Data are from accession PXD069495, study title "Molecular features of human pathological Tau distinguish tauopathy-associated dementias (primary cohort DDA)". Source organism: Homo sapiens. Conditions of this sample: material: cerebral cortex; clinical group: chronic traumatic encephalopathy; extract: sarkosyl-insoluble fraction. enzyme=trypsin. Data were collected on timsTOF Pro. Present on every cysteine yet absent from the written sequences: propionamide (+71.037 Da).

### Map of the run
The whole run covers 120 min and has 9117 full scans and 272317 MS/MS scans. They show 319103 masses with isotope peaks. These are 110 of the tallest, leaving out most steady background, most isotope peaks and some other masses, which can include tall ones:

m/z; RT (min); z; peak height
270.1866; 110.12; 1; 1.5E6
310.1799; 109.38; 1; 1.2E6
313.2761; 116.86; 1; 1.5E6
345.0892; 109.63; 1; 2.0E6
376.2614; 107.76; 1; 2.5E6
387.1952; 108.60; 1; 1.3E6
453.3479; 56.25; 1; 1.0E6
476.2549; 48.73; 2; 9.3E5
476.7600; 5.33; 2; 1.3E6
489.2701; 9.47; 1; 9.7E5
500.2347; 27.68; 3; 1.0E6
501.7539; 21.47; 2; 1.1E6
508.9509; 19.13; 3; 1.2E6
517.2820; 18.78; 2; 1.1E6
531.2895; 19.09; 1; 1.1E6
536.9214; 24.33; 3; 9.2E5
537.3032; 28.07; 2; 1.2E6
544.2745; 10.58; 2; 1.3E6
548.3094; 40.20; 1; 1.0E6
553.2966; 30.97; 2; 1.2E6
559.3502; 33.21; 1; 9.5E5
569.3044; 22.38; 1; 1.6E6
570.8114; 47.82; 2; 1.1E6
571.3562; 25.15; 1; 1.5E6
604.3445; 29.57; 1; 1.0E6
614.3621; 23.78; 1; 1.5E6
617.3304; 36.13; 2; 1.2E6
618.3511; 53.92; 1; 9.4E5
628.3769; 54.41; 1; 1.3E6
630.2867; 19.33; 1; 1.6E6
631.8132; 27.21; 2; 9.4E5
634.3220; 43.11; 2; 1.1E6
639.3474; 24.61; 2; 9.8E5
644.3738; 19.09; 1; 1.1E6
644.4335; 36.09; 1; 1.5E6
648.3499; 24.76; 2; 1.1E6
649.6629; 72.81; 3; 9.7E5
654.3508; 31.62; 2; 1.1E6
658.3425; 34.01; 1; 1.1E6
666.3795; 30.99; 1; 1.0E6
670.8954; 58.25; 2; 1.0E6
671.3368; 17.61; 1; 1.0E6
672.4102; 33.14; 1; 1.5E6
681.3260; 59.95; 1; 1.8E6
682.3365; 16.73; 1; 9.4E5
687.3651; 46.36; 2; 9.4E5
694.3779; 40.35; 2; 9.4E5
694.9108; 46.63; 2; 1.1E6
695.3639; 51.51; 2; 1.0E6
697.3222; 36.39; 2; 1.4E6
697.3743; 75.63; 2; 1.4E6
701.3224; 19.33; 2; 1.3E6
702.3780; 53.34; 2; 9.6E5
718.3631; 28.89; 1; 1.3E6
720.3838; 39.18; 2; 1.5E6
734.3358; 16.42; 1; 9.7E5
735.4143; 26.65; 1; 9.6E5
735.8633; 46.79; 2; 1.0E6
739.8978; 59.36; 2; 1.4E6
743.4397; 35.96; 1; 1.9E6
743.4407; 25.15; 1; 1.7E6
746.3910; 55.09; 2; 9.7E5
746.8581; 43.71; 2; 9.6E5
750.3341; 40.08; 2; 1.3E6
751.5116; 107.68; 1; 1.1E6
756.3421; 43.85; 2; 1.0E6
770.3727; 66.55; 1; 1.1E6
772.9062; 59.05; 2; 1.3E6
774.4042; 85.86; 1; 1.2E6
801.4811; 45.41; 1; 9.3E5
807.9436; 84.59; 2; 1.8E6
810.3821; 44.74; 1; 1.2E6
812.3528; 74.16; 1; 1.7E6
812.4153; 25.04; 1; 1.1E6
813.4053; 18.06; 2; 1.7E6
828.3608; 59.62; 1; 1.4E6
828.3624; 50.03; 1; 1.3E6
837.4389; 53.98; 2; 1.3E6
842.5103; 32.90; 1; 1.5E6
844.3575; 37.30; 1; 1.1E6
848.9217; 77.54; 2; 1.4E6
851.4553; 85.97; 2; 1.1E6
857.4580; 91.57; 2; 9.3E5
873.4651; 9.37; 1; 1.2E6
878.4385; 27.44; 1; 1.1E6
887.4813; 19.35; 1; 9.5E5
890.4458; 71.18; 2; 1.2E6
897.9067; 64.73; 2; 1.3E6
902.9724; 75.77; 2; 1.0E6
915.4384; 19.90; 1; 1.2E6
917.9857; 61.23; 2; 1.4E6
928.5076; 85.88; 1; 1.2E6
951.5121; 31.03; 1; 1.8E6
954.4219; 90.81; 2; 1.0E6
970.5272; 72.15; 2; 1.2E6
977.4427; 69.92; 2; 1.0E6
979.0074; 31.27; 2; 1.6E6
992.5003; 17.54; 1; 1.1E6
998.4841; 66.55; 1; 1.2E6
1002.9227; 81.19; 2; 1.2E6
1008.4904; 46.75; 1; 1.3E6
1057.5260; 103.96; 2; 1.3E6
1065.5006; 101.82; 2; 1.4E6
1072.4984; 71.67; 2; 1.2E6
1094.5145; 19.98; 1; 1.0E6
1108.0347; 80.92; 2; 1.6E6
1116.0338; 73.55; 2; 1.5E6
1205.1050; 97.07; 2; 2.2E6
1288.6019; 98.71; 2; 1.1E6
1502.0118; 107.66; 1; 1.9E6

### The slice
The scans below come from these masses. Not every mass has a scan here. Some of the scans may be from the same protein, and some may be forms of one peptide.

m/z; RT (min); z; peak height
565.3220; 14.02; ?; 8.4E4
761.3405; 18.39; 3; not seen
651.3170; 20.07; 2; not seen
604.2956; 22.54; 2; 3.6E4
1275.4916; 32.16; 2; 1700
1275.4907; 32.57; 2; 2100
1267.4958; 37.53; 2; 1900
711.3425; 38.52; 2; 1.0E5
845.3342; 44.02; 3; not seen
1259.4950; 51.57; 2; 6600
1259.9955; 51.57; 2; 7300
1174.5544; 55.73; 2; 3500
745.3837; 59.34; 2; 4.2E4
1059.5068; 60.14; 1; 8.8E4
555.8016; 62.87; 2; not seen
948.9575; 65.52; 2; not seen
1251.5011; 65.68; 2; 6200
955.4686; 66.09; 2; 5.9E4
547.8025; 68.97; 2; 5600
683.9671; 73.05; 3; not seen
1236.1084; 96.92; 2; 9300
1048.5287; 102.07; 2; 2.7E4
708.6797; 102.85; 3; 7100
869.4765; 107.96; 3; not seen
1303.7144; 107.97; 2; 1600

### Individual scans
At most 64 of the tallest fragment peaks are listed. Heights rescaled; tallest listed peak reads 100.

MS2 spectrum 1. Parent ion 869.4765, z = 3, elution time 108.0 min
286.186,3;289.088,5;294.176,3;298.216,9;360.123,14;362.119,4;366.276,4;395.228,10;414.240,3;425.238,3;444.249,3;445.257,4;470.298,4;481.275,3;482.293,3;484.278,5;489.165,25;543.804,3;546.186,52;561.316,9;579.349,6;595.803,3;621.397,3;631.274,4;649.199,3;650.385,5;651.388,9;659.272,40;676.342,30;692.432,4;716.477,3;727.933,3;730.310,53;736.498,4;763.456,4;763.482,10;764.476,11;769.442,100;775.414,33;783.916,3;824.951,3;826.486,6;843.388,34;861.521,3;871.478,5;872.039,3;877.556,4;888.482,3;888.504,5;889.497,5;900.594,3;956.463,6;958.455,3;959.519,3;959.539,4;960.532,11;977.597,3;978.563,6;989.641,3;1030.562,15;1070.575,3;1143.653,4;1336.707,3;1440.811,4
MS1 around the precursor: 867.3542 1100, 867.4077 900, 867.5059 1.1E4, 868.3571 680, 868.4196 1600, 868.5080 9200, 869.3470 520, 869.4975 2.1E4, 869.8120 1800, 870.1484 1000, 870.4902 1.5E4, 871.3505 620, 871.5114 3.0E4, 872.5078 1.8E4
Best hit: [Acetyl]-MDAEGLALLLPPVTLAALVDSWLR (confident)
Matched peaks: 769.44 -> y14++, 730.31 -> b7, 546.19 -> b5, 659.27 -> b6, 843.39 -> b8, 775.41 -> y6, 676.34 -> y5, 489.17 -> b4, 1030.56 -> y9, 360.12 -> b3, 395.23 -> internal-PPVT, 561.32 -> y4, 579.35 -> internal-PPVTLA, 956.46 -> b9, 871.48 -> y7-NH3, 289.09 -> b2, 888.50 -> y7, 959.54 -> y8, 1440.81 -> y13, 1143.65 -> y10, 631.27 -> a6

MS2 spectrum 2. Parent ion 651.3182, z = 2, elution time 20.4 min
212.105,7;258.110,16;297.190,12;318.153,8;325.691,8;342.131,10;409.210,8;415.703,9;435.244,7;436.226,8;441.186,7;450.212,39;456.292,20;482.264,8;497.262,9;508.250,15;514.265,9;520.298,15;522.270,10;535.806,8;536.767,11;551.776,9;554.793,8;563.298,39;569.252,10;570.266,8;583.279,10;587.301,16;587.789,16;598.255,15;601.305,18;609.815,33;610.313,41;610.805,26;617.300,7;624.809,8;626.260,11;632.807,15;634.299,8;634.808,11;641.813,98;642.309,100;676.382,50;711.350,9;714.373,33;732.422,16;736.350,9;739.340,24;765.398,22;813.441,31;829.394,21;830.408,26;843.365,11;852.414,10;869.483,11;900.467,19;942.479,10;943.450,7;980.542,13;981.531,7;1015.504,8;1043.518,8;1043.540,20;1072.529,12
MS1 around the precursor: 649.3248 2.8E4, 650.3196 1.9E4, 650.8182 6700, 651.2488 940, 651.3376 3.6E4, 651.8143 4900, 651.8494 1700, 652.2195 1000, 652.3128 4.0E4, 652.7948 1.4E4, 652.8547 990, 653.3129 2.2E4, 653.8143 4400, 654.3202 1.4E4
Best hit: GATGDSHLLCTR (confident)
Matched peaks: 642.31 -> parent-H2O++, 676.38 -> y5, 450.21 -> y3, 563.30 -> y4, 813.44 -> y6, 739.34 -> b8, 900.47 -> y7, 508.25 -> y8++, 598.26 -> a7, 1072.53 -> y9, 626.26 -> b7, 536.77 -> y9++, 852.41 -> b9, 1015.50 -> y8, 212.11 -> b3-H2O

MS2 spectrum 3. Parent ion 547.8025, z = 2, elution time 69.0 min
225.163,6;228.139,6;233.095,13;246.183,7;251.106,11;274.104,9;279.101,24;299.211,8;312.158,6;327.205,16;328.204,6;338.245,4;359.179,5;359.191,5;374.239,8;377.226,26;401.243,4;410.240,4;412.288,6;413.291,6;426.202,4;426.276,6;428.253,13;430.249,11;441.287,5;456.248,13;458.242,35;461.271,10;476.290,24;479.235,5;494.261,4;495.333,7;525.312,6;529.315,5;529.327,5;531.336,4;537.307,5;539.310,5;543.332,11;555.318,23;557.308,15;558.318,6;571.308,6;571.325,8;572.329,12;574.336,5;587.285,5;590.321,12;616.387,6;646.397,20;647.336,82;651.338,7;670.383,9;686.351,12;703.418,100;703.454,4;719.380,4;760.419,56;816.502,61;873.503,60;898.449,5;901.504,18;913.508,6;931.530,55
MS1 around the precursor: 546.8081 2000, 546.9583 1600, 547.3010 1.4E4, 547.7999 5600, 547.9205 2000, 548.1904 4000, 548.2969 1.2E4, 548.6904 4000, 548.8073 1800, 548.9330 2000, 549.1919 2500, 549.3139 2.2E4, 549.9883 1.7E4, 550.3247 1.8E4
Best hit: YDLGGLVMVK (confident)
Matched peaks: 703.42 -> y7, 816.50 -> y8, 931.53 -> y9, 377.23 -> y3, 279.10 -> b2, 476.29 -> y4, 646.40 -> y6, 327.21 -> internal-GGLV, 251.11 -> a2, 246.18 -> y2

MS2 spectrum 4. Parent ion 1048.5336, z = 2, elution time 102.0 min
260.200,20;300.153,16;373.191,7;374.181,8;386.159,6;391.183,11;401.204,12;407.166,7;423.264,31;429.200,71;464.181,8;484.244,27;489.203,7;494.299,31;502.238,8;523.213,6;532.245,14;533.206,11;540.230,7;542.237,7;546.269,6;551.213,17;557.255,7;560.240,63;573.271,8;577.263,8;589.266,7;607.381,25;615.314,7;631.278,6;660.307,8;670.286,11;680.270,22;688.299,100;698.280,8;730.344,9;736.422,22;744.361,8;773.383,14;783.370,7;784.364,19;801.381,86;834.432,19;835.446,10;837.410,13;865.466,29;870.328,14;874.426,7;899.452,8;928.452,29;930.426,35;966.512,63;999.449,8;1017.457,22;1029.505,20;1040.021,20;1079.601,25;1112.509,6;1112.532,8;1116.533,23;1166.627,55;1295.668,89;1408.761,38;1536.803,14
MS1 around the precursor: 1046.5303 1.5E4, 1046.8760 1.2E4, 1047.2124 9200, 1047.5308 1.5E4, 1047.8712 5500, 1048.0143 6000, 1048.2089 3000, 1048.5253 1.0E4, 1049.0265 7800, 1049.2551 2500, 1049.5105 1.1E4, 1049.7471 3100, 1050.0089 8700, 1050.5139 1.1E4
Best hit: ADLEMQIESLTEELAYLK (confident)
Matched peaks: 688.30 -> b6, 1295.67 -> y11, 801.38 -> b7, 429.20 -> b4, 966.51 -> y8, 560.24 -> b5, 1166.63 -> y10, 1408.76 -> y12, 930.43 -> b8, 494.30 -> y4, 423.26 -> y3, 865.47 -> y7, 607.38 -> y5, 1079.60 -> y9, 1017.46 -> b9, 736.42 -> y6, 260.20 -> y2, 1040.02 -> parent-NH3++, 784.36 -> b7-NH3, 834.43 -> y14++, 300.15 -> b3, 532.25 -> a5, 1536.80 -> y13, 773.38 -> a7, 401.20 -> a4, 670.29 -> b6-H2O, 660.31 -> a6, 1112.53 -> b10-H2O, 999.45 -> b9-H2O, 542.24 -> b5-H2O, 373.19 -> internal-MQI, 783.37 -> b7-H2O, 489.20 -> internal-DLEM

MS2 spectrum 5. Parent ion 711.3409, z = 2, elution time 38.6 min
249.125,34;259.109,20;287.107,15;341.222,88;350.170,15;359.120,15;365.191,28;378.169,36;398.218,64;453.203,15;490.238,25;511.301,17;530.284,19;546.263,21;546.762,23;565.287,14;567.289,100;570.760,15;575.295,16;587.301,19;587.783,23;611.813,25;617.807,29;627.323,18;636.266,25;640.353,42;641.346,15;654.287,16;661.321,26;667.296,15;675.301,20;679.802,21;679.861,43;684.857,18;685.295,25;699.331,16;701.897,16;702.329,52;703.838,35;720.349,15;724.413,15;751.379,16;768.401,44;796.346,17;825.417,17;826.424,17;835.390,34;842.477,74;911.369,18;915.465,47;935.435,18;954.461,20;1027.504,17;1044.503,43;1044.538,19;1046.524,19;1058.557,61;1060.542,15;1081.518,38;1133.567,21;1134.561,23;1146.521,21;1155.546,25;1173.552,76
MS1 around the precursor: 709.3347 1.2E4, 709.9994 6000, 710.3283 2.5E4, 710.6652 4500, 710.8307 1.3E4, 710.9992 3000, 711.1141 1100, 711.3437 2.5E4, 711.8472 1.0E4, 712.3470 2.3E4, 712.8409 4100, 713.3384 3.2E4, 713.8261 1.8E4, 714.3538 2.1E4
Best hit: TFEEFQELHNK (confident)
Matched peaks: 1173.55 -> y9, 398.22 -> y3, 702.33 -> parent-H2O++, 915.47 -> y7, 768.40 -> y6, 1044.50 -> y8, 640.35 -> y5, 378.17 -> b3, 249.13 -> b2, 636.27 -> b5-H2O, 1155.55 -> y9-H2O, 911.37 -> b7, 511.30 -> y4, 1027.50 -> y8-NH3, 654.29 -> b5, 751.38 -> y6-NH3, 350.17 -> a3

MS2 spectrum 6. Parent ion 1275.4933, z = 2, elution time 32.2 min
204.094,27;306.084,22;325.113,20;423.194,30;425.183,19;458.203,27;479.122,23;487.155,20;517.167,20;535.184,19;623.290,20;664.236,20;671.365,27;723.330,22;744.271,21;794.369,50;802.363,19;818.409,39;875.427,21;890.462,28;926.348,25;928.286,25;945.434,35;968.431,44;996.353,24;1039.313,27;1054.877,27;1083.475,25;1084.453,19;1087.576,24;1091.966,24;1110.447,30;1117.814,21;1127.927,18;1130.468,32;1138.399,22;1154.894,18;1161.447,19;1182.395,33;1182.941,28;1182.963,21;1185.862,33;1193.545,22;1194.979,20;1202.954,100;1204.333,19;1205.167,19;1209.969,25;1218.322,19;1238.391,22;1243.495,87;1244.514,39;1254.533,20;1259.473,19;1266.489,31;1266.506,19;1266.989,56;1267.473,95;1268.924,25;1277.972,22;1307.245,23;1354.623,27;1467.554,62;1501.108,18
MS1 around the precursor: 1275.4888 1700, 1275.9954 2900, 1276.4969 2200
Best hit: NADM[Dioxidation]SEDMQQDAVDCATQAM[Oxidation]EK (doubtful); or NADMSEDM[Dioxidation]QQDAVDCATQAM[Oxidation]EK (doubtful)
Localization is not certain.
Matched peaks under the best match: 1243.50 -> parent-CH4SO++, 1467.55 -> b13, 1266.99 -> parent-NH3++, 794.37 -> y7, 968.43 -> y8, 1182.40 -> b10, 1266.49 -> parent-H2O++, 423.19 -> y3, 1182.94 -> y20++, 1209.97 -> y21-NH3++, 723.33 -> y6

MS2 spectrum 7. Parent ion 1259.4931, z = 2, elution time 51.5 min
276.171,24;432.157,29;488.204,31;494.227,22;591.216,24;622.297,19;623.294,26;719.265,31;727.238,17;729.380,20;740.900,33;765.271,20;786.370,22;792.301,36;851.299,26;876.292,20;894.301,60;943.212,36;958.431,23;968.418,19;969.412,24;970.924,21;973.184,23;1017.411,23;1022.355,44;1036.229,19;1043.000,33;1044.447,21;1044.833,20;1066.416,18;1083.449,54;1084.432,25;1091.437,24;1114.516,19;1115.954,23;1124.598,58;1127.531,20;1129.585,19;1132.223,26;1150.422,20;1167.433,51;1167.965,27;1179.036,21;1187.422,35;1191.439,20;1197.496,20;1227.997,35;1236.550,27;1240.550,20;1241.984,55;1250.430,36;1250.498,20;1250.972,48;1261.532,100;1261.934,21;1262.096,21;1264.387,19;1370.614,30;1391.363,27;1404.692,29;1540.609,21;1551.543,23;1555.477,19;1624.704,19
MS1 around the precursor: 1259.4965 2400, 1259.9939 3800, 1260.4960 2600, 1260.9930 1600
Best hit: NADMSEDMQQDAVDCATQAM[Oxidation]EK (fairly confident)
Matched peaks: 894.30 -> b8, 1083.45 -> y9, 1022.36 -> b9, 432.16 -> b4, 494.23 -> y4, 876.29 -> b8-H2O, 1150.42 -> b10, 1250.50 -> parent-H2O++, 1624.70 -> y14, 968.42 -> y8, 622.30 -> y5, 1066.42 -> y9-NH3

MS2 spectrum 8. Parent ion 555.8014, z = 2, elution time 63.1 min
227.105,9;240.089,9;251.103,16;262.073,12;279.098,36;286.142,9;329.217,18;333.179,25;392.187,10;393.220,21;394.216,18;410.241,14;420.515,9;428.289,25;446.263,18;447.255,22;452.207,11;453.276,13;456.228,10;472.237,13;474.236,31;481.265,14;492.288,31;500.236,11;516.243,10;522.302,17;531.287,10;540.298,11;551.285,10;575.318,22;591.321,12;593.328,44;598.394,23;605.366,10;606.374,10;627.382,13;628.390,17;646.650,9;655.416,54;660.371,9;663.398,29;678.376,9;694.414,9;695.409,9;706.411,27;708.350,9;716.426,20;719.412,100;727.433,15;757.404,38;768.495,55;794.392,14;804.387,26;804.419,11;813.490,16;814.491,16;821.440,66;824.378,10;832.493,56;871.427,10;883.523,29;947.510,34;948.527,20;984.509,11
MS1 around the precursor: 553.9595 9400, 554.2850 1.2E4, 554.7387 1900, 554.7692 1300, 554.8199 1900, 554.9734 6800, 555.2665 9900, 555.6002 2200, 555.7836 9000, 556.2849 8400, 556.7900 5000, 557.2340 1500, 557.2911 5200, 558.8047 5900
Against scan 3, this peptide measures about 16.00 Da heavier. The peaks in common include that scan's b2. Moved by the same mass: scan 3's y3 to 393.22, y4 to 492.29, y7 to 719.41, y8 to 832.49, y9 to 947.51.
Best hit: YDLGGLVM[Oxidation]VK (confident)
Matched peaks: 719.41 -> y7, 832.49 -> y8, 768.50 -> y8-CH4SO, 655.42 -> y7-CH4SO, 279.10 -> b2, 947.51 -> y9, 492.29 -> y4, 883.52 -> y9-CH4SO, 428.29 -> y4-CH4SO, 598.39 -> y6-CH4SO, 393.22 -> y3, 329.22 -> y3-CH4SO, 251.10 -> a2, 392.19 -> b3, 605.37 -> y5

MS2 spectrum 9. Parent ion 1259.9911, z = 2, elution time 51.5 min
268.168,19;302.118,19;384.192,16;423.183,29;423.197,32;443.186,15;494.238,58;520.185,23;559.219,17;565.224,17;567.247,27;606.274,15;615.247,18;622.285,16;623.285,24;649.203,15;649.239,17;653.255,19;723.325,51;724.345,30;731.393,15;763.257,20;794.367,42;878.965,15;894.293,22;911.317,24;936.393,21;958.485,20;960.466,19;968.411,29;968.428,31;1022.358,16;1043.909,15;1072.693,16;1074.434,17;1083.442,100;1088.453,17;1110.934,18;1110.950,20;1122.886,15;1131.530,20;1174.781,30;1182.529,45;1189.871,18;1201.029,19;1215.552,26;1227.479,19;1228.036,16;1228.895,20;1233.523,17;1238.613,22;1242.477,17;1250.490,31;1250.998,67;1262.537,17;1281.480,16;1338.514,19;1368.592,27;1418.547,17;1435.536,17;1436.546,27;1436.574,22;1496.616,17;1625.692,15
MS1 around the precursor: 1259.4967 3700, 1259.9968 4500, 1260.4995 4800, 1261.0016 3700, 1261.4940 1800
Best hit: NADMSEDMQ[Deamidated]QDAVDCATQAM[Oxidation]EK (tentative); or NADMSEDMQQDAVDCATQAM[Oxidation]EK isolated at M+1 (doubtful); or NADMSEDMQQ[Deamidated]DAVDCATQAM[Oxidation]EK (doubtful)
Matched peaks under the best match: 1083.44 -> y9, 1251.00 -> parent-H2O++, 723.33 -> y6, 1182.53 -> y10, 794.37 -> y7, 423.20 -> y3, 968.41 -> y8, 1368.59 -> y12, 1436.55 -> b13, 894.29 -> b8, 936.39 -> y16++, 763.26 -> b7, 1496.62 -> y13, 1418.55 -> b13-H2O, 622.29 -> y5, 1625.69 -> y14

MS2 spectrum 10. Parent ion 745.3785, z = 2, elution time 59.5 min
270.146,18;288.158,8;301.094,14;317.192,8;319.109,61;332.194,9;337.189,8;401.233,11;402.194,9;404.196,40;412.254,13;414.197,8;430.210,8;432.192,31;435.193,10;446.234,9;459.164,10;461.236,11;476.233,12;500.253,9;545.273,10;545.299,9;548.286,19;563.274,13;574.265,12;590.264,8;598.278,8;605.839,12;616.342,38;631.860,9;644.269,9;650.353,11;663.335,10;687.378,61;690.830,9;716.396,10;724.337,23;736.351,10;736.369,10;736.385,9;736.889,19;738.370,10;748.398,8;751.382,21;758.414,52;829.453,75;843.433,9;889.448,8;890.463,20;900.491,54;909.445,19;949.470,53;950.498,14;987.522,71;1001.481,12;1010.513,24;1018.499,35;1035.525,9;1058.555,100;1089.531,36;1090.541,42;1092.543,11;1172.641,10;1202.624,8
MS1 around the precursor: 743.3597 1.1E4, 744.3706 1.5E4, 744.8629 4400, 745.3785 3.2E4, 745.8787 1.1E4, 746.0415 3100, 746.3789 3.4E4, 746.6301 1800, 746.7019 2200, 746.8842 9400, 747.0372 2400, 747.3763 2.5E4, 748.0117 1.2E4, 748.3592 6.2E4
Best hit: CSGIASAAAAAVEAAR (confident)
Matched peaks: 1058.56 -> y12, 829.45 -> y9, 987.52 -> y11, 687.38 -> y7, 319.11 -> b3, 900.49 -> y10, 758.41 -> y8, 404.20 -> a4, 616.34 -> y6, 432.19 -> b4, 301.09 -> b3-H2O, 605.84 -> y14-H2O++, 736.37 -> parent-H2O++, 446.23 -> y4, 545.30 -> y5, 590.26 -> b6, 317.19 -> y3

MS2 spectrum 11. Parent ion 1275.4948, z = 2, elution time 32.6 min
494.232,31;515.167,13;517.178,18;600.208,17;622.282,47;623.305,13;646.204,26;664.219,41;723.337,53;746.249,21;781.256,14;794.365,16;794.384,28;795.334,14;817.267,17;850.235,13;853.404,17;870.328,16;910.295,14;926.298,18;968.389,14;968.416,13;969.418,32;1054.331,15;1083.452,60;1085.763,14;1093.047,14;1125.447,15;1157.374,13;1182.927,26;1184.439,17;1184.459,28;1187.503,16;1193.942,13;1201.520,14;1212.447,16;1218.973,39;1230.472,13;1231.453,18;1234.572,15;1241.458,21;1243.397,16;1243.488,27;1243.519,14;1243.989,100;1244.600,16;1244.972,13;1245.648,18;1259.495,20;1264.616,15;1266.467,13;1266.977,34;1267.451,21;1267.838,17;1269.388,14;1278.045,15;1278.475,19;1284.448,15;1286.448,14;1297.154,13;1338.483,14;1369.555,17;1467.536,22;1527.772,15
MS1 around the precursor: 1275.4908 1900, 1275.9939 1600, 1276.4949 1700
Best hit: NADMSEDM[Dioxidation]QQDAVDCATQAM[Oxidation]EK (doubtful); or NADM[Dioxidation]SEDMQQDAVDCATQAM[Oxidation]EK (doubtful)
Localization is not certain.
Matched peaks under the best match: 1083.45 -> y9, 723.34 -> y6, 622.28 -> y5, 1266.98 -> parent-NH3++, 494.23 -> y4, 1243.49 -> parent-CH4SO++, 1182.93 -> y20++, 1467.54 -> b13, 926.30 -> b8, 794.37 -> y7, 1054.33 -> b9, 1125.45 -> y19++, 968.42 -> y8, 1266.47 -> parent-H2O++

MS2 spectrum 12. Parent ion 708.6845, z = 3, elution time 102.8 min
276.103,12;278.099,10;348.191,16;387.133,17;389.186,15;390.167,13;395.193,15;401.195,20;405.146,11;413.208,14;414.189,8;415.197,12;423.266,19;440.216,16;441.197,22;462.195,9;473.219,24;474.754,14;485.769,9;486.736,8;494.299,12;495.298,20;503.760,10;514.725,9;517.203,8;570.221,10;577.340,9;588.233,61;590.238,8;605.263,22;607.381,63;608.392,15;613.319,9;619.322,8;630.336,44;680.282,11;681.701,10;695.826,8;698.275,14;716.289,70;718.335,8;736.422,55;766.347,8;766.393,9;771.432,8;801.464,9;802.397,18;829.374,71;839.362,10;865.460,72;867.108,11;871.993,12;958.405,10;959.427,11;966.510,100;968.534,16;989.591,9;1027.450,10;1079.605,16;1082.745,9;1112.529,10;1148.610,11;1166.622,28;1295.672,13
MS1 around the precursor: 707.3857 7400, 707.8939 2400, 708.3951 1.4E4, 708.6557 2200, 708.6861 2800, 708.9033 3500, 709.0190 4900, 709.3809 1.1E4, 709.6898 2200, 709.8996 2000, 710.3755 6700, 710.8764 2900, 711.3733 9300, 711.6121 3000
Compared with scan 4, the neutral mass is about 27.98 Da heavier. Recurring here: scan 4's y4, y5, y6, y7, y8, y9, y10 and y11. Moved by the same mass: scan 4's b5 to 588.23, b6 to 716.29, b7 to 829.37, b8 to 958.41.
Best hit: [Formyl]-ADLEMQIESLTEELAYLK (tentative)
Matched peaks: 966.51 -> y8, 865.46 -> y7, 829.37 -> b7, 716.29 -> b6, 607.38 -> y5, 588.23 -> b5, 736.42 -> y6, 1166.62 -> y10, 423.27 -> y3, 348.19 -> internal-LAY, 1079.61 -> y9, 698.28 -> b6-H2O, 474.75 -> y8-H2O++, 1295.67 -> y11, 494.30 -> y4, 1148.61 -> y10-H2O, 958.41 -> b8, 1027.45 -> b9-H2O, 570.22 -> b5-H2O

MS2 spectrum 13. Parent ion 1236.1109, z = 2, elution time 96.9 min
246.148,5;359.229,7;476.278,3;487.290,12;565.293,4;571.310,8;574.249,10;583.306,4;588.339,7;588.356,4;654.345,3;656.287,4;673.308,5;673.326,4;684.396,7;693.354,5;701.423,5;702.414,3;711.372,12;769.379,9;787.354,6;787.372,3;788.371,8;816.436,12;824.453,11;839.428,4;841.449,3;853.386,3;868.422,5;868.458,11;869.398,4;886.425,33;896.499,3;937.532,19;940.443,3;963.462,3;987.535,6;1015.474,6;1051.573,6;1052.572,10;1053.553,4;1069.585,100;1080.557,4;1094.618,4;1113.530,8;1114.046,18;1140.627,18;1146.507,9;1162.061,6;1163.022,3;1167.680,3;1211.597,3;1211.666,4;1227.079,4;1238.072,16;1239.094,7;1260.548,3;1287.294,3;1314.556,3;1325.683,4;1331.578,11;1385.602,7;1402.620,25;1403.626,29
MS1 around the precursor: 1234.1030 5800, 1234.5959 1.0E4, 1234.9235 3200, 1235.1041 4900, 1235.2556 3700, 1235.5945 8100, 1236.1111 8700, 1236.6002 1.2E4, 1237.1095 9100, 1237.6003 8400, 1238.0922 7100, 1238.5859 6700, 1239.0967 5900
Best hit: NVSTGDVNVEMNAAPGVDLTQLLN (confident)
Matched peaks: 1069.59 -> y10, 886.43 -> b9, 1403.63 -> b14 iso1, 1402.62 -> b14, 1140.63 -> y11, 816.44 -> y7, 487.29 -> y4, 1331.58 -> b13, 1052.57 -> y10-NH3, 574.25 -> b6, 1146.51 -> b11, 571.31 -> y5-NH3, 359.23 -> y3, 1385.60 -> b14-NH3, 588.34 -> y5, 684.40 -> y6-NH3, 787.35 -> b8, 1015.47 -> b10, 1051.57 -> y10-H2O, 701.42 -> y6, 246.15 -> y2, 868.42 -> b9-H2O, 673.31 -> b7, 1211.67 -> y12, 1227.08 -> parent-H2O++, 1325.68 -> y13, 583.31 -> internal-PGVDLT, 656.29 -> b7-NH3, 869.40 -> b9-NH3, 1260.55 -> b12, 1314.56 -> b13-NH3

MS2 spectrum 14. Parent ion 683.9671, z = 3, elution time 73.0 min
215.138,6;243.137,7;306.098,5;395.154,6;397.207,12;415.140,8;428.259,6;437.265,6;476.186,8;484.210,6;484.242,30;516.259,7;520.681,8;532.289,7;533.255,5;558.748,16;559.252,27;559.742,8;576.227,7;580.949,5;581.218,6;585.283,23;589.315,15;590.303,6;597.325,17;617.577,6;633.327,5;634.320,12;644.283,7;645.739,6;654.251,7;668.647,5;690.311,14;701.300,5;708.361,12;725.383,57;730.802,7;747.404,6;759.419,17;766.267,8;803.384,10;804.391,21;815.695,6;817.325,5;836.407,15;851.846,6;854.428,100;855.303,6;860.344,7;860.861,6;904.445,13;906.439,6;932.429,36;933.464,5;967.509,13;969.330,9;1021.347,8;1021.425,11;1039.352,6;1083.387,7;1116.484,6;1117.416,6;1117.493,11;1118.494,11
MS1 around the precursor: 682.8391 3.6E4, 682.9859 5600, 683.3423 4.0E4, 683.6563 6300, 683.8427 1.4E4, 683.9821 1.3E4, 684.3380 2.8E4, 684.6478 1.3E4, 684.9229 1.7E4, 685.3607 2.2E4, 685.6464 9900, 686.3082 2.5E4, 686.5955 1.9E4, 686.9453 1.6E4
Best hit: ELTTEIDNNIEQISSYK with an iron(III) ion in place of three protons (+52.911 Da) (unlocalised) (fairly confident)
Matched peaks: 854.43 -> y7, 725.38 -> y6, 484.24 -> y4, 597.33 -> y5, 836.41 -> y7-H2O, 967.51 -> y8, 708.36 -> y6-NH3, 397.21 -> y3, 969.33 -> b8, 1083.39 -> b9, 243.14 -> b2, 855.30 -> b7, 215.14 -> a2

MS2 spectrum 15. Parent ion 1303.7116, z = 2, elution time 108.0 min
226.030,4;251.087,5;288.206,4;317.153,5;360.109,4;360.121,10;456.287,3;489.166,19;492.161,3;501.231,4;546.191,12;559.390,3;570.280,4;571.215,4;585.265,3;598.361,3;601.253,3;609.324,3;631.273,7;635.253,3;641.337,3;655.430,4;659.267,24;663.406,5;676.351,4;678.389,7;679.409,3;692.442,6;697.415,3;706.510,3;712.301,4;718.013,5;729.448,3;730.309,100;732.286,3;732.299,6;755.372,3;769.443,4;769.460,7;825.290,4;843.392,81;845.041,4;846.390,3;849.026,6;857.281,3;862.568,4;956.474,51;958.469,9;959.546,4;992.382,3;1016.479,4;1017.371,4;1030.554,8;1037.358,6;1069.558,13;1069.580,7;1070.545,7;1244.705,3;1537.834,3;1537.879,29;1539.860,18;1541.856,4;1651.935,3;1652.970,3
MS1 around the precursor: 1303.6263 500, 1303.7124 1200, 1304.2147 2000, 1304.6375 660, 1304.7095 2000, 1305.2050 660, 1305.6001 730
Same neutral mass as scan 1, at another charge and at about the same time. The peaks in common include that scan's b6, b7, b8, b9, y5, y8, y9 and y14++.
Best hit: [Acetyl]-MDAEGLALLLPPVTLAALVDSWLR (confident)
Matched peaks: 730.31 -> b7, 843.39 -> b8, 956.47 -> b9, 1537.88 -> y14, 659.27 -> b6, 489.17 -> b4, 1069.56 -> b10, 546.19 -> b5, 360.12 -> b3, 1030.55 -> y9, 631.27 -> a6, 712.30 -> b7-H2O, 769.44 -> y14++, 288.21 -> y2, 676.35 -> y5, 959.55 -> y8, 1244.71 -> y11

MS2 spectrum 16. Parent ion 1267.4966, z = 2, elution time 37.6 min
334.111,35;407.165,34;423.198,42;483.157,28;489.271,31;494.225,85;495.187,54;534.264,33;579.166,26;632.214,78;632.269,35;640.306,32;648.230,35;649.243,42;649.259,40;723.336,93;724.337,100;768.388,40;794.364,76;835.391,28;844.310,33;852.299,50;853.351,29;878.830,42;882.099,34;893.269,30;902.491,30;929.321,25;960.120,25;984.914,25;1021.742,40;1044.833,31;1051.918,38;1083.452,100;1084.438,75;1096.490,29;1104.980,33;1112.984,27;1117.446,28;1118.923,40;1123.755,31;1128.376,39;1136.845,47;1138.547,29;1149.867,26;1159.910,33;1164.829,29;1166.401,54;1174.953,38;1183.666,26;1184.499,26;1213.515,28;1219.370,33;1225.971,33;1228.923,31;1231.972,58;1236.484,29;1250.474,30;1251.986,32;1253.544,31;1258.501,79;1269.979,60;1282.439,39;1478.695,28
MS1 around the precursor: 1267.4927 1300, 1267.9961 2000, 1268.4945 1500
Best hit: NADMSEDM[Oxidation]QQDAVDCATQAM[Oxidation]EK (tentative); or NADM[Oxidation]SEDMQQDAVDCATQAM[Oxidation]EK (tentative)
Localization is not certain.
Matched peaks under the best match: 1083.45 -> y9, 723.34 -> y6, 494.23 -> y4, 1258.50 -> parent-H2O++, 794.36 -> y7, 1166.40 -> b10, 423.20 -> y3, 1051.92 -> y18++, 1174.95 -> y20++, 648.23 -> b6, 1253.54 -> y11, 893.27 -> b8-NH3, 1117.45 -> y19++

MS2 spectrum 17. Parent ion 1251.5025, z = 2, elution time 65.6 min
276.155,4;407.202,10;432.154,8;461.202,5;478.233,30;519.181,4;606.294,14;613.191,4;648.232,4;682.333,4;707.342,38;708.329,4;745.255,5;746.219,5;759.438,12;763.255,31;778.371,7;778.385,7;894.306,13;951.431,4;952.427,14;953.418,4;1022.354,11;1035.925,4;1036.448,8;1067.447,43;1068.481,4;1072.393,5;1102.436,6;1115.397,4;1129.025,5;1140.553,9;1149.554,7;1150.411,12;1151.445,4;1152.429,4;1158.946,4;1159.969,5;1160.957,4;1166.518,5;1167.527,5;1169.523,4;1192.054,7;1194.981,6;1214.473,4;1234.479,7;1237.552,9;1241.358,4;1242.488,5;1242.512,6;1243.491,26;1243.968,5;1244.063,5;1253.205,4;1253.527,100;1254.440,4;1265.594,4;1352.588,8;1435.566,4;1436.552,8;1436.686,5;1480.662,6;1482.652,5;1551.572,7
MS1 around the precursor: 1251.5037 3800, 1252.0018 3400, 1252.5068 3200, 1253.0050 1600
Relative to scan 7, the neutral mass is about 15.98 Da lighter. Shared peaks include scan 7's b4, b8, b9 and b10. Shifted by that mass: scan 7's y8 to 952.43, y9 to 1067.45.
Best hit: NADMSEDMQQDAVDCATQAMEK (confident)
Matched peaks: 1067.45 -> y9, 707.34 -> y6, 763.26 -> b7, 478.23 -> y4, 606.29 -> y5, 952.43 -> y8, 894.31 -> b8, 1150.41 -> b10, 1022.35 -> b9, 407.20 -> y3, 1237.55 -> y11, 432.15 -> b4, 1352.59 -> y12, 778.37 -> y7, 1480.66 -> y13, 1167.53 -> y10 iso1, 745.26 -> b7-H2O, 1166.52 -> y10, 1242.49 -> parent-H2O++, 746.22 -> b7-NH3, 461.20 -> y4-NH3, 276.16 -> y2, 519.18 -> b5, 1435.57 -> b13, 648.23 -> b6, 1035.93 -> y18++, 1158.95 -> y20++

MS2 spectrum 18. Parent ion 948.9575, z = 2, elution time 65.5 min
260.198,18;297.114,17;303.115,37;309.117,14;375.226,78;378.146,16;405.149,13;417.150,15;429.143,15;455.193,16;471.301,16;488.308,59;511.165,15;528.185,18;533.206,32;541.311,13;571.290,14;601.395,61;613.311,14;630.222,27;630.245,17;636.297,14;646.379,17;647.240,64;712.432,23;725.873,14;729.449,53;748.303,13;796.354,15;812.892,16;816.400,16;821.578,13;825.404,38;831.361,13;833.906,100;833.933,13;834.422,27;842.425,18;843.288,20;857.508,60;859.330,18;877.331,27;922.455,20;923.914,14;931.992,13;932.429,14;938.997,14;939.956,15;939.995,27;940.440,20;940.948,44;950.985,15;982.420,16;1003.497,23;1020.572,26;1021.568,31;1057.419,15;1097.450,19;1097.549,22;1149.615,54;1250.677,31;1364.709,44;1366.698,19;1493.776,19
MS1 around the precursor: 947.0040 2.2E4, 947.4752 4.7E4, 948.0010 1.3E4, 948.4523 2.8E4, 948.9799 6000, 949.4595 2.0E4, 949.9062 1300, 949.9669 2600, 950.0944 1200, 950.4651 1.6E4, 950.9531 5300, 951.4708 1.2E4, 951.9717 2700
Best hit: TECQNTEYQQLLDIK (confident)
Matched peaks: 833.91 -> y13++, 375.23 -> y3, 647.24 -> b5, 601.40 -> y5, 857.51 -> y7, 488.31 -> y4, 1149.62 -> y9, 729.45 -> y6, 940.95 -> parent-NH3++ iso1, 1364.71 -> y11, 825.40 -> y13-NH3++, 303.12 -> internal-CQ, 533.21 -> b4, 1021.57 -> y8 iso1, 1250.68 -> y10, 877.33 -> b7, 630.22 -> b5-NH3, 1020.57 -> y8, 712.43 -> y6-NH3, 940.44 -> parent-NH3++, 260.20 -> y2, 859.33 -> b7-H2O, 939.96 -> parent-H2O++, 405.15 -> b3, 748.30 -> b6

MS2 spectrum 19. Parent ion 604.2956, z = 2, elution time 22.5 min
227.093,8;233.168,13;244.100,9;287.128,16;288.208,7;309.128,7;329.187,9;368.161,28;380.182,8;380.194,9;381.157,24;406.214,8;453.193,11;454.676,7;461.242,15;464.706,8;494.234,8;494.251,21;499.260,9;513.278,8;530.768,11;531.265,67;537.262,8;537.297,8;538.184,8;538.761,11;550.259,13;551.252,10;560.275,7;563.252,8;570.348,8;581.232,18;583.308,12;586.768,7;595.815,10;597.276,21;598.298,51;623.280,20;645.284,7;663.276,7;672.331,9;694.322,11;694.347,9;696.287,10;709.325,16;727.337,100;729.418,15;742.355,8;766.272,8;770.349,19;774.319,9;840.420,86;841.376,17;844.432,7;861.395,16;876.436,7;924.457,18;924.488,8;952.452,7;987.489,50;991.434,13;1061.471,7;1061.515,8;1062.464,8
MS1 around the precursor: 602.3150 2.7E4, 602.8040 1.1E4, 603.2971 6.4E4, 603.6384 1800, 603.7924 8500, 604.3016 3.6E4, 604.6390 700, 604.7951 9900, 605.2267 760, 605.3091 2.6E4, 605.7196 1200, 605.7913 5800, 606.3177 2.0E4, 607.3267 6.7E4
Best hit: GYFLEHNEAK (confident)
Matched peaks: 727.34 -> y6, 840.42 -> y7, 598.30 -> y5, 987.49 -> y8, 368.16 -> b3, 494.25 -> y8++, 709.33 -> y6-H2O, 861.40 -> b7, 461.24 -> y4, 380.19 -> internal-LEH, 329.19 -> y3-H2O, 494.23 -> internal-LEHN, 1061.47 -> b9

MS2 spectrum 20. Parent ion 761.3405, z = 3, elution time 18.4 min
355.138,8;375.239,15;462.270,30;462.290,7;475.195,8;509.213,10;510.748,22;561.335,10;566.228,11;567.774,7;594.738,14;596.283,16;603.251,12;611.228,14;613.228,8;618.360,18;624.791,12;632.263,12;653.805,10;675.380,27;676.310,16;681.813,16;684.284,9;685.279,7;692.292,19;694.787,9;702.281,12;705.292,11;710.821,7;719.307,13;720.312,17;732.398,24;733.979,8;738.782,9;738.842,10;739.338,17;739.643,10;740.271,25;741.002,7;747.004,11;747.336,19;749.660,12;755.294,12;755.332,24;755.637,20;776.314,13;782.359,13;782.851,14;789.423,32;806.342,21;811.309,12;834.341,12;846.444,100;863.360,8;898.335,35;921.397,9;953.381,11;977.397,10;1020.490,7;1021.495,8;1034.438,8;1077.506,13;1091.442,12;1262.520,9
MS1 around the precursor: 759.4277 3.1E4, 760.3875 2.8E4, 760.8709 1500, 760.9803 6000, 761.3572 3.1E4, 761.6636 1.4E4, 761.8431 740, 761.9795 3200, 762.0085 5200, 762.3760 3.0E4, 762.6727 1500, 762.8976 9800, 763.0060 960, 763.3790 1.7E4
Best hit: HYSSSR[Deamidated]SGGGGGGGGCGGGGGVSSLR (fairly confident)
Matched peaks: 846.44 -> y10, 789.42 -> y9, 462.27 -> y4, 675.38 -> y7, 755.33 -> parent-H2O+++, 732.40 -> y8, 510.75 -> y11++, 806.34 -> b7, 618.36 -> y6, 739.34 -> y19++ iso1, 596.28 -> y14++, 681.81 -> y17++, 375.24 -> y3, 594.74 -> b14-NH3++, 719.31 -> b6, 1077.51 -> y12, 782.36 -> y20++, 1091.44 -> b12, 624.79 -> y15++, 702.28 -> b6-NH3, 603.25 -> b14++, 566.23 -> b13-NH3++, 977.40 -> b10, 738.84 -> y19++, 509.21 -> b11-NH3++, 561.34 -> y5, 1262.52 -> b15, 738.78 -> b17-NH3++, 1021.50 -> y11 iso1, 475.20 -> b4, 1034.44 -> b11, 863.36 -> b8, 1020.49 -> y11, 567.77 -> y13++

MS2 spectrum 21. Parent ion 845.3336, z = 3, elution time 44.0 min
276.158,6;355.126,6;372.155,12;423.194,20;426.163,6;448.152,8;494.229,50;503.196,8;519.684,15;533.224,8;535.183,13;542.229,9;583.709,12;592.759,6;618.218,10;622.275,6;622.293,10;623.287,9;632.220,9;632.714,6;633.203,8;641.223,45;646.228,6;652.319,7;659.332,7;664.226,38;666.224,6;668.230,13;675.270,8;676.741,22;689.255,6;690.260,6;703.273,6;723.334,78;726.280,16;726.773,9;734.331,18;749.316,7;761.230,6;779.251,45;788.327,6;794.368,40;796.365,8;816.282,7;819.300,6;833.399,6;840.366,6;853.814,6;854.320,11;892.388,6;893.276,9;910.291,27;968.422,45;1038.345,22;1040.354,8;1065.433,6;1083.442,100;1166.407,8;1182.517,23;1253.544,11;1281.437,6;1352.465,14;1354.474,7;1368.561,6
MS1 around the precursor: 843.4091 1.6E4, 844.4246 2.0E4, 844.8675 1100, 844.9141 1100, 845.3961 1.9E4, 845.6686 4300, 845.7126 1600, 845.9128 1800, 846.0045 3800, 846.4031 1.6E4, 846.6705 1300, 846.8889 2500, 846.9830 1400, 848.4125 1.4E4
Relative to scan 7, this peptide measures about 16.01 Da heavier. The peaks in common include that scan's y4, y5, y8 and y9. Moved by the same mass: that scan's b8 to 910.29, b9 to 1038.35, b10 to 1166.41.
Best hit: NADM[Oxidation]SEDMQQDAVDCATQAM[Oxidation]EK (confident)
Matched peaks: 1083.44 -> y9, 723.33 -> y6, 494.23 -> y4, 779.25 -> b7, 968.42 -> y8, 794.37 -> y7, 664.23 -> b6, 910.29 -> b8, 1182.52 -> y10, 1038.35 -> b9, 423.19 -> y3, 1352.47 -> b12, 535.18 -> b5, 372.16 -> internal-QQD, 1253.54 -> y11, 622.29 -> y5, 542.23 -> y9++, 893.28 -> b8-NH3, 448.15 -> b4, 533.22 -> y9-H2O++, 1166.41 -> b10, 503.20 -> internal-DMQQ, 659.33 -> y6-CH4SO, 1281.44 -> b11, 1368.56 -> y12, 1065.43 -> y9-H2O, 276.16 -> y2, 761.23 -> b7-H2O

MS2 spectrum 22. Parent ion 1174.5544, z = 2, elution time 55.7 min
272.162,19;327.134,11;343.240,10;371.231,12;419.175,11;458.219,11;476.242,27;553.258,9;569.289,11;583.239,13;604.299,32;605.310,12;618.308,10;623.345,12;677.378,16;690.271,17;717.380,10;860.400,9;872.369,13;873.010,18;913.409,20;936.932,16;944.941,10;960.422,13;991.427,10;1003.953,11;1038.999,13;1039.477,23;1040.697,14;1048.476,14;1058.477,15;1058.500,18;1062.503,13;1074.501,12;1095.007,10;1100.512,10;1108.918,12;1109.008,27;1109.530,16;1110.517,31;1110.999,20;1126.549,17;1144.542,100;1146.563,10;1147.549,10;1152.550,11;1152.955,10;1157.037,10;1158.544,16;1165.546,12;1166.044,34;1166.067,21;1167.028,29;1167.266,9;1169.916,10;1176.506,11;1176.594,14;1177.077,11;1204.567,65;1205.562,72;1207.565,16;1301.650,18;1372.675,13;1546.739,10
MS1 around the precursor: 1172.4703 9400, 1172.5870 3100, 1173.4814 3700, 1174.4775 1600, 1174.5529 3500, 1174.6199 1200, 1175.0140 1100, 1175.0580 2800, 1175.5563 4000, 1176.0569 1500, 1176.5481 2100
Best hit: SLAVCEESSARPGGESLQDQTL (fairly confident)
Matched peaks: 1144.54 -> y11, 1205.56 -> b11 iso1, 1204.57 -> b11, 1166.04 -> parent-NH3++, 604.30 -> y5, 476.24 -> y4, 1109.01 -> b21++, 272.16 -> b3, 1126.55 -> y11-H2O, 936.93 -> b18++, 1058.48 -> b20++, 1048.48 -> b10, 872.37 -> b8-H2O, 1039.00 -> y19++, 1074.50 -> y20++, 371.23 -> b4, 1165.55 -> parent-H2O++, 458.22 -> y4-H2O, 717.38 -> y6, 1100.51 -> b21-NH3++

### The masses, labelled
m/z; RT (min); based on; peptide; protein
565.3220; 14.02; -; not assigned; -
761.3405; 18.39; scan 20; HYSSSR[Deamidated]SGGGGGGGGCGGGGGVSSLR; KRT10 (or a close relative), a contaminant
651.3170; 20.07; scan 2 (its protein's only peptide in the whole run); GATGDSHLLCTR; ARHGEF4 (rests on one peptide)
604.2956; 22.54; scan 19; GYFLEHNEAK; TAPT1
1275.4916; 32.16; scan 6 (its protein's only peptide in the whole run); NADM[Dioxidation]SEDMQQDAVDCATQAM[Oxidation]EK (only a guess); DYNLL2, if the peptide is right (rests on one peptide)
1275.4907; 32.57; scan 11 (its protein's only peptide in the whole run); NADMSEDM[Dioxidation]QQDAVDCATQAM[Oxidation]EK (only a guess); DYNLL2, if the peptide is right (rests on one peptide)
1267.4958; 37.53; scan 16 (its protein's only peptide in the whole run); NADMSEDM[Oxidation]QQDAVDCATQAM[Oxidation]EK (site uncertain); DYNLL2 (rests on one peptide)
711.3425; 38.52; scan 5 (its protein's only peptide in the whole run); TFEEFQELHNK; PIK3C2B (rests on one peptide)
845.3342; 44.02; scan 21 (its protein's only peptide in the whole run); NADM[Oxidation]SEDMQQDAVDCATQAM[Oxidation]EK; DYNLL2 (rests on one peptide)
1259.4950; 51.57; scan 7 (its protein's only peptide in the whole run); NADMSEDMQQDAVDCATQAM[Oxidation]EK; DYNLL2 (rests on one peptide)
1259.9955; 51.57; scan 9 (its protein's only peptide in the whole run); NADMSEDMQ[Deamidated]QDAVDCATQAM[Oxidation]EK (modification uncertain); DYNLL2 (rests on one peptide)
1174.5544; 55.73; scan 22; SLAVCEESSARPGGESLQDQTL; ARPP21
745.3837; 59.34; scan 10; CSGIASAAAAAVEAAR; QPRT
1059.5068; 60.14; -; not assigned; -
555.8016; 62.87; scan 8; YDLGGLVM[Oxidation]VK; QPRT
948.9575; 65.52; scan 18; TECQNTEYQQLLDIK; KRT10 (or a close relative), a contaminant
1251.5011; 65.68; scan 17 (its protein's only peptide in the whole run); NADMSEDMQQDAVDCATQAMEK; DYNLL2 (rests on one peptide)
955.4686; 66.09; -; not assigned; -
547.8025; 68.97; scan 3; YDLGGLVMVK; QPRT
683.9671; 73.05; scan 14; ELTTEIDNNIEQISSYK + an iron(III) ion in place of three protons (+52.911 Da) (site open); KRT10 (or a close relative), a contaminant
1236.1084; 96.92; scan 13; NVSTGDVNVEMNAAPGVDLTQLLN; KRT10 (or a close relative), a contaminant
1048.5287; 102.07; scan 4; ADLEMQIESLTEELAYLK; KRT10 (or a close relative), a contaminant
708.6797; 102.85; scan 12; [Formyl]-ADLEMQIESLTEELAYLK (uncertain); KRT10 (or a close relative), a contaminant, if the peptide is right
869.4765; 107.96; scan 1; [Acetyl]-MDAEGLALLLPPVTLAALVDSWLR; QPRT
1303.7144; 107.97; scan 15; [Acetyl]-MDAEGLALLLPPVTLAALVDSWLR; QPRT

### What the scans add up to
- Scans 1, 3, 8, 10 and 15: 3 peptides of Nicotinate-nucleotide pyrophosphorylase [carboxylating] (QPRT, Q15274). These scans cover residues 1-24, 111-126 and 162-171 of its 297 residues.
- Scans 4, 13, 14, 18 and 20: 5 peptides of Keratin, type I cytoskeletal 10 (KRT10, P13645), a common contaminant. These scans cover residues 10-35, 267-284, 296-319, 346-362 and 425-439 of its 584 residues. Scan 12 may belong here too.